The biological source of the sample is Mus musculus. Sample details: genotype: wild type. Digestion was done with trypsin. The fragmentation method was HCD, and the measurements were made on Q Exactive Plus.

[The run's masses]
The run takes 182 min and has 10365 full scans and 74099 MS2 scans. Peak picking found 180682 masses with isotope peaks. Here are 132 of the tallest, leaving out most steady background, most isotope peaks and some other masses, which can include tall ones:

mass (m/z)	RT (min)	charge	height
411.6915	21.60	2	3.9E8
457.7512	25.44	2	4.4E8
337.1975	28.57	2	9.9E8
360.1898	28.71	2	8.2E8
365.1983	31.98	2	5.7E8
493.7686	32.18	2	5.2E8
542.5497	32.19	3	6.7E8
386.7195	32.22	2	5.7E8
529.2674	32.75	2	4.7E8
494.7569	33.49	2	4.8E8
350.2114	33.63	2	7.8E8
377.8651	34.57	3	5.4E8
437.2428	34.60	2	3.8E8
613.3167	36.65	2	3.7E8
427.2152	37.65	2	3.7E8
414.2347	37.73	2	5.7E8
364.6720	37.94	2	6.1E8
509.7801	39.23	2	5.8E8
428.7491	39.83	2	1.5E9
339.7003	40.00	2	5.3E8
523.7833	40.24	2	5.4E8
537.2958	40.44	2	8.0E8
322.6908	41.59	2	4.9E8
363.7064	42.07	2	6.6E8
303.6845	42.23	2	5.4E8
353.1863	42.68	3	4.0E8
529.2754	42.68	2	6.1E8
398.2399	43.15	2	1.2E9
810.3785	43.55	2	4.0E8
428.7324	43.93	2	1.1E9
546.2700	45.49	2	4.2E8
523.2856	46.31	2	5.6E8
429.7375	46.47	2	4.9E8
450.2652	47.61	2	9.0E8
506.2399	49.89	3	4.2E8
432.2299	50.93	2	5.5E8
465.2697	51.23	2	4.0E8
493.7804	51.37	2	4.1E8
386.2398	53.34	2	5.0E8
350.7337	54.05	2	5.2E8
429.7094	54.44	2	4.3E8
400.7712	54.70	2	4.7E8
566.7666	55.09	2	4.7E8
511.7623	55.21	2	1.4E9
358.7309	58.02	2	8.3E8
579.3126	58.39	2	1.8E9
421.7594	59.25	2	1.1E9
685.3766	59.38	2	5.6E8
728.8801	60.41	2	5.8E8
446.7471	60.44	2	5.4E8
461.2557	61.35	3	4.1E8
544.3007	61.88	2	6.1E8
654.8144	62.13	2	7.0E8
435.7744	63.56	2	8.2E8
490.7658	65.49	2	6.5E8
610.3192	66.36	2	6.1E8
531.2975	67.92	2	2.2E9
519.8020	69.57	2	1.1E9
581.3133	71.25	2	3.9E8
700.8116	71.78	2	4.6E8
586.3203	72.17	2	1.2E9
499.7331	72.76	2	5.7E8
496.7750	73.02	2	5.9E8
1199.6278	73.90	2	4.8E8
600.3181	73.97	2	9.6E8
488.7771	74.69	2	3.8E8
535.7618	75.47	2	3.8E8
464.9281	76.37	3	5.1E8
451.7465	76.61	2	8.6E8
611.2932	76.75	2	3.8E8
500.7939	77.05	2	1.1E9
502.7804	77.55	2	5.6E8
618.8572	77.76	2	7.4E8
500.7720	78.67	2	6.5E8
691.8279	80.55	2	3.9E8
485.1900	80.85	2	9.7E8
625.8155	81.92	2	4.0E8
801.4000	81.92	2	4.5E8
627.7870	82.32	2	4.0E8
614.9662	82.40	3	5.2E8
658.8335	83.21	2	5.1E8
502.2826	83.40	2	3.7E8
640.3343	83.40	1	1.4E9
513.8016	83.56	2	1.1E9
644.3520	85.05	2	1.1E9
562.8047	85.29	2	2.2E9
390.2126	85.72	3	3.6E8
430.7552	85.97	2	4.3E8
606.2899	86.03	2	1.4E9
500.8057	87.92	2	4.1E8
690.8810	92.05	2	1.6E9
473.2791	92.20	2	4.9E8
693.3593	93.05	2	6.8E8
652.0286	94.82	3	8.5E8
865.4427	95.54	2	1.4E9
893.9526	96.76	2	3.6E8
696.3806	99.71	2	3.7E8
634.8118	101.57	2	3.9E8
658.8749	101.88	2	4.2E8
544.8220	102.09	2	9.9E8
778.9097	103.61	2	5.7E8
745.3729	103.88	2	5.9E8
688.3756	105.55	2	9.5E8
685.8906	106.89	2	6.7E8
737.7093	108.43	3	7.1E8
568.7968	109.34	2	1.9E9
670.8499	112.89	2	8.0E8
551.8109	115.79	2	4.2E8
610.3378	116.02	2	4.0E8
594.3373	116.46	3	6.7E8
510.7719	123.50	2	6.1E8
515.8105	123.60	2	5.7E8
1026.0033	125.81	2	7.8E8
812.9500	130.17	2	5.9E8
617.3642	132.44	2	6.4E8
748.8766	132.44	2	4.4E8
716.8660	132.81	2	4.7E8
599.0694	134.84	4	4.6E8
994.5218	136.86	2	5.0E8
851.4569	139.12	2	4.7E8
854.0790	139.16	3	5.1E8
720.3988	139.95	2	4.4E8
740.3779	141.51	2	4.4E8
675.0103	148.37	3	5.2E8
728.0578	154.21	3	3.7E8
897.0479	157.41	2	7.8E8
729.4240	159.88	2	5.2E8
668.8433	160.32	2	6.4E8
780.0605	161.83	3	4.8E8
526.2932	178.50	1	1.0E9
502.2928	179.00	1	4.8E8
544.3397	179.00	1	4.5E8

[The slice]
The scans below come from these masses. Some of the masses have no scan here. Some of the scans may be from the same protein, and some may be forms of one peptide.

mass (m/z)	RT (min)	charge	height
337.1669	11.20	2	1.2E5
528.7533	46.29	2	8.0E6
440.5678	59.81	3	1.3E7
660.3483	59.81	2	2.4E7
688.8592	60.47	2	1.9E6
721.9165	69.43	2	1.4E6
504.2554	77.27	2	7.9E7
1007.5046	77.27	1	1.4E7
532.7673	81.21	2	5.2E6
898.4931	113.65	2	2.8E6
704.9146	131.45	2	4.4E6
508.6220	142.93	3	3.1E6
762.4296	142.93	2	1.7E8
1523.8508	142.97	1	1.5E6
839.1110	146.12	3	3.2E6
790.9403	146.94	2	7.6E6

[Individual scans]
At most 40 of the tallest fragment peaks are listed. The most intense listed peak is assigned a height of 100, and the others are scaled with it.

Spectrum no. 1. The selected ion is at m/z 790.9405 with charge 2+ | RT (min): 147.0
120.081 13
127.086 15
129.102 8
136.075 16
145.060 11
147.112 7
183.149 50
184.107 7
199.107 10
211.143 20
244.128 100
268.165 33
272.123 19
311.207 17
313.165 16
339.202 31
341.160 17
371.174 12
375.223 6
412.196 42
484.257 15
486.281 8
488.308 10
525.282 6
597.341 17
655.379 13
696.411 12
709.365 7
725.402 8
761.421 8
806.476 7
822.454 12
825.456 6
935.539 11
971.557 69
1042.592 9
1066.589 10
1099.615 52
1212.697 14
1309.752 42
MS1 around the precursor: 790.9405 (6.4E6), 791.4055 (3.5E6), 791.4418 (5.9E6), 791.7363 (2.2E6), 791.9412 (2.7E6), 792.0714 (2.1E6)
Ions assigned: [(147.11, "y1 +K"), (375.22, "y3 +VE"), (488.31, "y4 +I"), (761.42, "y6 +C[Carbamidomethyl]I"), (971.56, "y8 +PL"), (486.28, "y8++"), (1042.59, "y9 +A"), (1099.62, "y10 +G"), (1212.70, "y11 +L"), (1309.75, "y12 +P"), (655.38, "y12++"), (272.12, "b2 +[Carbamidomethyl]-DV"), (129.10, "y1-H2O"), (145.06, "a1"), (244.13, "a2"), (183.15, "internal PL-CO"), (211.14, "internal PL"), (268.17, "internal PLG"), (339.20, "internal PLGA"), (371.17, "internal PLC[Carbamidomethyl]"), (484.26, "internal PLC[Carbamidomethyl]I"), (597.34, "internal PLC[Carbamidomethyl]II"), (696.41, "internal PLC[Carbamidomethyl]IIV")]
Candidate sequences:
* [Carbamidomethyl]-DVPLGAPLC[Carbamidomethyl]IIVEK, probability 0.55
* D[Carbamidomethyl]VPLGAPLC[Carbamidomethyl]IIVEK, probability 0.15
Localization is not certain.
Protein: Dihydrolipoyllysine-residue acetyltransferase component of pyruvate dehydrogenase complex, mitochondrial (Dlat, Q8BMF4), if the peptide is right

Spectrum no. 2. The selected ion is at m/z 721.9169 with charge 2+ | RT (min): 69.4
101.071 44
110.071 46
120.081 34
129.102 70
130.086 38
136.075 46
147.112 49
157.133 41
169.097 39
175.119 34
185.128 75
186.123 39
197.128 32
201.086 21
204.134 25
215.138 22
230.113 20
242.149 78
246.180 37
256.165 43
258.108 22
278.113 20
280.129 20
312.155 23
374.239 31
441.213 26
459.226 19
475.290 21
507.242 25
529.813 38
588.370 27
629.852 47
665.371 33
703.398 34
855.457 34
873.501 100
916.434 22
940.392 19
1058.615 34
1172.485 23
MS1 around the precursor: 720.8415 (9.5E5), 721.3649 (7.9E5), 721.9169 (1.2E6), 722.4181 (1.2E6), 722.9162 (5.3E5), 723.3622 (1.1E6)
Ions assigned: [(147.11, "y1 +K"), (246.18, "y2 +V"), (374.24, "y3 +Q"), (475.29, "y4 +T"), (588.37, "y5 +L"), (703.40, "y6 +D"), (873.50, "y8 +GI"), (1058.62, "y9 +K[Carbamidomethyl]"), (529.81, "y9++"), (629.85, "y11++ +AE"), (665.37, "y12++ +A"), (185.13, "b2 +LA"), (256.17, "b3 +A"), (855.46, "b8"), (129.10, "y1-H2O"), (130.09, "y1-NH3"), (157.13, "a2"), (197.13, "internal LT-H2O"), (201.09, "internal AE"), (215.14, "internal LT"), (230.11, "internal TQ"), (101.07, "imm(Q)")]
Candidate sequences:
* LAAEK[Carbamidomethyl]GIDLTQVK, probability 0.75
Protein: Dihydrolipoyllysine-residue acetyltransferase component of pyruvate dehydrogenase complex, mitochondrial (Dlat, Q8BMF4), if the peptide is right

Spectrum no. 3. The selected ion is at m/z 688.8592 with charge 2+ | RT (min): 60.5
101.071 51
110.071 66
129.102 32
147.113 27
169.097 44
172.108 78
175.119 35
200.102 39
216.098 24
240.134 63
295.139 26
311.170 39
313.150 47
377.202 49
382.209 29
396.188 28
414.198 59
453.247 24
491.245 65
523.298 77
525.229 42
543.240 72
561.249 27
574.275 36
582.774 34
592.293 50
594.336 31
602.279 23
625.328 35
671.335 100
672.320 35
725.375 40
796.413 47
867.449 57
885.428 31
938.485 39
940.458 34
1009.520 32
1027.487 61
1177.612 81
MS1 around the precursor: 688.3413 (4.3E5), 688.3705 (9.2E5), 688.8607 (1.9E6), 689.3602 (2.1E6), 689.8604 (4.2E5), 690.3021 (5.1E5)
Ions assigned: [(175.12, "y1 +R"), (523.30, "y5"), (594.34, "y6 +A"), (725.38, "y7 +M"), (796.41, "y8 +A"), (867.45, "y9 +A"), (938.49, "y10 +A"), (1009.52, "y11 +A"), (1177.61, "y13 +PA"), (200.10, "b2 +[Carbamidomethyl]-AA"), (101.07, "a1"), (172.11, "a2"), (240.13, "internal APA"), (311.17, "internal APAA"), (382.21, "internal PAAAA"), (453.25, "internal PAAAAA")]
Candidate sequences:
* [Carbamidomethyl]-AAPAAAAAMAPPGPR, probability 0.70
Protein: Dihydrolipoyllysine-residue acetyltransferase component of pyruvate dehydrogenase complex, mitochondrial (Dlat, Q8BMF4), if the peptide is right

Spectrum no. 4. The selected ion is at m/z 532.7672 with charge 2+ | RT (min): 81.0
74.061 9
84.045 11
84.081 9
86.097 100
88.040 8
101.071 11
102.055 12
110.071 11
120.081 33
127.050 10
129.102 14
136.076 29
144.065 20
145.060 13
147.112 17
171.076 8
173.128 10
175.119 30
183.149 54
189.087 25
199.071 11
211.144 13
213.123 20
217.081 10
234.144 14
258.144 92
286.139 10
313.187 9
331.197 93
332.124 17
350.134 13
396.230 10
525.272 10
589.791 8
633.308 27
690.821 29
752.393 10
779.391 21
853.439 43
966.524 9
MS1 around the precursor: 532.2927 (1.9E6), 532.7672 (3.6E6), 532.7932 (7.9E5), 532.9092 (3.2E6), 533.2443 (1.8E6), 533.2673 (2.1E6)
Ions assigned: [(147.11, "y1 +K"), (234.14, "y2 +S"), (331.20, "y3 +P"), (779.39, "y7"), (286.14, "b2 +[Carbamidomethyl]-DI"), (129.10, "y1-H2O"), (313.19, "y3-H2O"), (145.06, "a1"), (258.14, "a2"), (332.12, "internal DSF-H2O"), (350.13, "internal DSF"), (84.08, "imm(K-NH3)"), (86.10, "imm(L/I)"), (88.04, "imm(D)"), (120.08, "imm(F)")]
Candidate sequences:
* [Carbamidomethyl]-DIDSFVPSK, probability 0.55
* D[Carbamidomethyl]IDSFVPSK, probability 0.05
Localization is not certain.
Protein: Dihydrolipoyllysine-residue acetyltransferase component of pyruvate dehydrogenase complex, mitochondrial (Dlat, Q8BMF4), if the peptide is right

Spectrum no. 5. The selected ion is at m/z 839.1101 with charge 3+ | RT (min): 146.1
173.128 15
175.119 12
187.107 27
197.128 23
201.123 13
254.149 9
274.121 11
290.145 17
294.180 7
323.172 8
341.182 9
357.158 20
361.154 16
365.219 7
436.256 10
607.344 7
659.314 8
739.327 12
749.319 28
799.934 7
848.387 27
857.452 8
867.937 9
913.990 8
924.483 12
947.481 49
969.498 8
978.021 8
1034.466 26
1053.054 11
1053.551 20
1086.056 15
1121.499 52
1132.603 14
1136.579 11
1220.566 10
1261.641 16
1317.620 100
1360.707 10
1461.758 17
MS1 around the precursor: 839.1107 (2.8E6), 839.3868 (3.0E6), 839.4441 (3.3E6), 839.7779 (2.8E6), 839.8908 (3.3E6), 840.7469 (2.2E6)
Ions assigned: [(294.18, "y2 +FK"), (365.22, "y3 +A"), (607.34, "y5 +IE"), (947.48, "y8 +PQD"), (1132.60, "y9 +K[Carbamidomethyl]"), (1261.64, "y10 +E"), (1360.71, "y11 +V"), (1461.76, "y12 +T"), (867.94, "y14++ +C[Carbamidomethyl]I"), (924.48, "y15++ +I"), (1053.05, "y18++ +GSI"), (187.11, "a2"), (254.15, "internal PVG"), (341.18, "internal PVGS"), (1053.55, "y18++ isotope")]
Candidate sequences:
* DVPVGSIIC[Carbamidomethyl]ITVEK[Carbamidomethyl]PQDIEAFK, probability 0.90
Protein: Dihydrolipoyllysine-residue acetyltransferase component of pyruvate dehydrogenase complex, mitochondrial (Dlat, Q8BMF4)

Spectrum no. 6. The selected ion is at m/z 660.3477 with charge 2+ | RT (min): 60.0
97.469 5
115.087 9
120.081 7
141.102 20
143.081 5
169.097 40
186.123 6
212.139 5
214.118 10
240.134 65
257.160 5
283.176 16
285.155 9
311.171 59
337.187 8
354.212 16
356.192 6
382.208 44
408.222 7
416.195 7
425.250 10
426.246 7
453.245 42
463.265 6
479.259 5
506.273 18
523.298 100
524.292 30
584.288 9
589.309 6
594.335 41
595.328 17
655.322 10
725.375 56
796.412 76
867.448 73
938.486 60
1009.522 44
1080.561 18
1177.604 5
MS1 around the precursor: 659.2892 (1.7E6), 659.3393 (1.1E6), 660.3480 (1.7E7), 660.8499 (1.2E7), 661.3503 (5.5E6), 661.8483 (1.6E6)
Ions assigned: [(426.25, "y4"), (523.30, "y5 +P"), (594.34, "y6 +A"), (725.38, "y7 +M"), (796.41, "y8 +A"), (867.45, "y9 +A"), (938.49, "y10 +A"), (1009.52, "y11 +A"), (1080.56, "y12 +A"), (1177.60, "y13 +P"), (589.31, "y13++"), (143.08, "b2 +AA"), (240.13, "b3 +P"), (311.17, "b4 +A"), (382.21, "b5 +A"), (453.25, "b6 +A"), (506.27, "b7-H2O"), (115.09, "a2"), (212.14, "a3"), (283.18, "a4"), (354.21, "a5"), (425.25, "a6"), (141.10, "internal AP-CO"), (169.10, "internal AP"), (214.12, "internal AAA"), (285.16, "internal AAAA")]
Candidate sequences:
* AAPAAAAAMAPPGPR, probability 0.99
Protein: Dihydrolipoyllysine-residue acetyltransferase component of pyruvate dehydrogenase complex, mitochondrial (Dlat, Q8BMF4)

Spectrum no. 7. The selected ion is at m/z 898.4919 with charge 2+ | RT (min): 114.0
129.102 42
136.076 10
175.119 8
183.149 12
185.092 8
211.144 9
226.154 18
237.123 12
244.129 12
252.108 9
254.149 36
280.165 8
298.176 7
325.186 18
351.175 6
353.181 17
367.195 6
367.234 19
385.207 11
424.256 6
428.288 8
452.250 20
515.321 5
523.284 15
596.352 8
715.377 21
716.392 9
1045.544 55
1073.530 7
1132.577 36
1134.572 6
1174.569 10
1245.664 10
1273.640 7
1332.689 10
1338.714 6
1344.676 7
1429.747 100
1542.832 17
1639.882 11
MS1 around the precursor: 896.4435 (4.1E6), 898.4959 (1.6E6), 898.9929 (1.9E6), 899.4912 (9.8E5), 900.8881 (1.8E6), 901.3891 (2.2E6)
Ions assigned: [(175.12, "y1 +R"), (1045.54, "y10"), (1132.58, "y11 +S"), (1245.66, "y12 +L"), (1332.69, "y13 +S"), (1429.75, "y14 +P"), (715.38, "y14++"), (1542.83, "y15 +L"), (1639.88, "y16 +P"), (254.15, "b2 +[Carbamidomethyl]-VP"), (367.23, "b3 +L"), (129.10, "a1"), (226.15, "a2"), (183.15, "internal PL-CO"), (185.09, "internal PS"), (211.14, "internal PL"), (280.17, "internal LPS-H2O"), (298.18, "internal LPS"), (385.21, "internal PSLS")]
Candidate sequences:
* [Carbamidomethyl]-VPLPSLSPTMQAGTIAR, probability 0.70
Protein: Dihydrolipoyllysine-residue acetyltransferase component of pyruvate dehydrogenase complex, mitochondrial (Dlat, Q8BMF4), if the peptide is right

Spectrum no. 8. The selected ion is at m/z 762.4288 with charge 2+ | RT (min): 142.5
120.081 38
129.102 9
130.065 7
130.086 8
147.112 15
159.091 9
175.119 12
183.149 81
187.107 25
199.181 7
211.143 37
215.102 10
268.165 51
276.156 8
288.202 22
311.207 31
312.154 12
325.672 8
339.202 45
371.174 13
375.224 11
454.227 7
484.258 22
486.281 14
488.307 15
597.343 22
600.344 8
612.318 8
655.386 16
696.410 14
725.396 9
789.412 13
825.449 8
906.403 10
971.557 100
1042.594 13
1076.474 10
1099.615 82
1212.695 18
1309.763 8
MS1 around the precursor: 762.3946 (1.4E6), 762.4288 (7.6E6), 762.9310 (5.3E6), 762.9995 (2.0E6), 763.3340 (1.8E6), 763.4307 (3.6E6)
Ions assigned: [(147.11, "y1 +K"), (276.16, "y2 +E"), (375.22, "y3 +V"), (488.31, "y4 +I"), (971.56, "y8"), (486.28, "y8++"), (1042.59, "y9 +A"), (1099.62, "y10 +G"), (1212.70, "y11 +L"), (1309.76, "y12 +P"), (655.39, "y12++"), (215.10, "b2 +DV"), (312.15, "b3 +P"), (129.10, "y1-H2O"), (130.09, "y1-NH3"), (187.11, "a2"), (183.15, "internal PL-CO"), (211.14, "internal PL"), (268.17, "internal PLG"), (339.20, "internal PLGA"), (371.17, "internal PLC[Carbamidomethyl]"), (484.26, "internal PLC[Carbamidomethyl]I"), (597.34, "internal PLC[Carbamidomethyl]II"), (696.41, "internal PLC[Carbamidomethyl]IIV")]
Candidate sequences:
* DVPLGAPLC[Carbamidomethyl]IIVEK, probability 0.99
Protein: Dihydrolipoyllysine-residue acetyltransferase component of pyruvate dehydrogenase complex, mitochondrial (Dlat, Q8BMF4)

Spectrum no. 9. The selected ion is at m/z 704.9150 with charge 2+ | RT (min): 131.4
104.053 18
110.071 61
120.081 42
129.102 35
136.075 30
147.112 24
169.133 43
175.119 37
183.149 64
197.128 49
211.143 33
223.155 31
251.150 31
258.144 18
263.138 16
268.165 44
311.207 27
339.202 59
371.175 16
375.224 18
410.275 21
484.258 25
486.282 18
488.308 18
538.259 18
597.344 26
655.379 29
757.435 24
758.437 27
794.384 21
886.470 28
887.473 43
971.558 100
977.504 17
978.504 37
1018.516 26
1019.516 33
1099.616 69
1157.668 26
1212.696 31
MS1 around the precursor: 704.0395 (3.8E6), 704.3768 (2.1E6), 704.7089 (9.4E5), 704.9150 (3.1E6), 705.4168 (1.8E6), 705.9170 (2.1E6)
Compared with scan 8, the neutral mass is about 115.03 Da lighter. Recurring here: that scan's y1, y3, y4, y8, y8++, y10, y11 and y12++. Shifted by that mass: that scan's b3 to 197.13 (b2 here).
Ions assigned: [(147.11, "y1 +K"), (375.22, "y3 +VE"), (488.31, "y4 +I"), (971.56, "y8"), (486.28, "y8++"), (1099.62, "y10 +GA"), (1212.70, "y11 +L"), (655.38, "y12++ +P"), (197.13, "b2 +VP"), (129.10, "y1-H2O"), (258.14, "y2-H2O"), (169.13, "a2"), (268.17, "internal PLG"), (339.20, "internal PLGA"), (371.18, "internal PLC[Carbamidomethyl]"), (484.26, "internal PLC[Carbamidomethyl]I"), (597.34, "internal PLC[Carbamidomethyl]II")]
Candidate sequences:
* VPLGAPLC[Carbamidomethyl]IIVEK, probability 0.99
Protein: Dihydrolipoyllysine-residue acetyltransferase component of pyruvate dehydrogenase complex, mitochondrial (Dlat, Q8BMF4)

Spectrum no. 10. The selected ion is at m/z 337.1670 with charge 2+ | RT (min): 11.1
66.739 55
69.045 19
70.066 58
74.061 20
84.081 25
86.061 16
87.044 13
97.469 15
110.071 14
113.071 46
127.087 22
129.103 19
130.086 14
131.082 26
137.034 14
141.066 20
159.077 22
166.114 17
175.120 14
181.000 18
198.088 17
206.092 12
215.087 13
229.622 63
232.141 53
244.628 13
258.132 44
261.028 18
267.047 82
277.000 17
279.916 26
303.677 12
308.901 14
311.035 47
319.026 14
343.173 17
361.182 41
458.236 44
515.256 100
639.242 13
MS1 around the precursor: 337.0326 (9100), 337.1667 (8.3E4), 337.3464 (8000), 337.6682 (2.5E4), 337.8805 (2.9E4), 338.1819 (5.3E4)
Ions assigned: [(175.12, "y1 +R"), (232.14, "y2 +G"), (361.18, "y3 +E"), (458.24, "y4 +P"), (229.62, "y4++"), (515.26, "y5 +G"), (258.13, "y5++"), (159.08, "b2 +GT"), (343.17, "y3-H2O"), (141.07, "b2-H2O"), (198.09, "b3-H2O"), (131.08, "a2"), (70.07, "imm(P)"), (74.06, "imm(T)")]
Candidate sequences:
* GTGPEGR, probability 0.98
Protein: Dihydrolipoyllysine-residue acetyltransferase component of pyruvate dehydrogenase complex, mitochondrial (Dlat, Q8BMF4)

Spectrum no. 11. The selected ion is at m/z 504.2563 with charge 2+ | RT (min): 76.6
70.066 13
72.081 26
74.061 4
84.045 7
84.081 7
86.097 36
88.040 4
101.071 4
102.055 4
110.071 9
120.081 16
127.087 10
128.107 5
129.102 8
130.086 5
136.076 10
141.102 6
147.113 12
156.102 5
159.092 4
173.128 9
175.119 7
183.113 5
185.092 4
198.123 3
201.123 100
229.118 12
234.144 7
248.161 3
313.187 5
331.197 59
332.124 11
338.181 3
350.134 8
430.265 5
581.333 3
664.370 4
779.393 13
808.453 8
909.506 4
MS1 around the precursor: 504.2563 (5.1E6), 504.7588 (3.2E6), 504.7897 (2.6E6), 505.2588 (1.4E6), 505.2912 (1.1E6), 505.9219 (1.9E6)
Ions assigned: [(147.11, "y1 +K"), (234.14, "y2 +S"), (331.20, "y3 +P"), (430.27, "y4 +V"), (664.37, "y6 +SF"), (779.39, "y7 +D"), (229.12, "b2 +DI"), (129.10, "y1-H2O"), (130.09, "y1-NH3"), (313.19, "y3-H2O"), (88.04, "a1"), (201.12, "a2"), (185.09, "internal PS"), (332.12, "internal DSF-H2O"), (350.13, "internal DSF"), (70.07, "imm(P)"), (72.08, "imm(V)"), (84.08, "imm(K-NH3)"), (86.10, "imm(L/I)"), (120.08, "imm(F)")]
Candidate sequences:
* DIDSFVPSK, probability 0.99
Protein: Dihydrolipoyllysine-residue acetyltransferase component of pyruvate dehydrogenase complex, mitochondrial (Dlat, Q8BMF4)

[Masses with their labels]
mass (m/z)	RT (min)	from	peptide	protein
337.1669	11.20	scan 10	GTGPEGR	Dlat
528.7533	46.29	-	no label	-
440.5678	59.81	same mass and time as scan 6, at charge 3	AAPAAAAAMAPPGPR	Dlat
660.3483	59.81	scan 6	AAPAAAAAMAPPGPR	Dlat
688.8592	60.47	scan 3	[Carbamidomethyl]-AAPAAAAAMAPPGPR (uncertain)	Dlat, if the peptide is right
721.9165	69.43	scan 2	LAAEK[Carbamidomethyl]GIDLTQVK (uncertain)	Dlat, if the peptide is right
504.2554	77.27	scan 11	DIDSFVPSK	Dlat
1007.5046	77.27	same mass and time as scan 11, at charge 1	DIDSFVPSK	Dlat
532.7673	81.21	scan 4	[Carbamidomethyl]-DIDSFVPSK (uncertain)	Dlat, if the peptide is right
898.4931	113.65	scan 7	[Carbamidomethyl]-VPLPSLSPTMQAGTIAR (uncertain)	Dlat, if the peptide is right
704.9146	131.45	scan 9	VPLGAPLC[Carbamidomethyl]IIVEK	Dlat
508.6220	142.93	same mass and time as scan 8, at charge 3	DVPLGAPLC[Carbamidomethyl]IIVEK	Dlat
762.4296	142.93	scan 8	DVPLGAPLC[Carbamidomethyl]IIVEK	Dlat
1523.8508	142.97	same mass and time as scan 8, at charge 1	DVPLGAPLC[Carbamidomethyl]IIVEK	Dlat
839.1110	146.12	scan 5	DVPVGSIIC[Carbamidomethyl]ITVEK[Carbamidomethyl]PQDIEAFK	Dlat
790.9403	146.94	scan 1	[Carbamidomethyl]-DVPLGAPLC[Carbamidomethyl]IIVEK (uncertain)	Dlat, if the peptide is right

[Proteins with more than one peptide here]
- Scans 5, 6, 8, 9, 10 and 11: 6 peptides of Dihydrolipoyllysine-residue acetyltransferase component of pyruvate dehydrogenase complex, mitochondrial (Dlat, Q8BMF4). These scans cover residues 155-176, 282-295, 372-378 and 383-406 of its 642 residues. Scans 1, 2, 3, 4 and 7 may belong here too.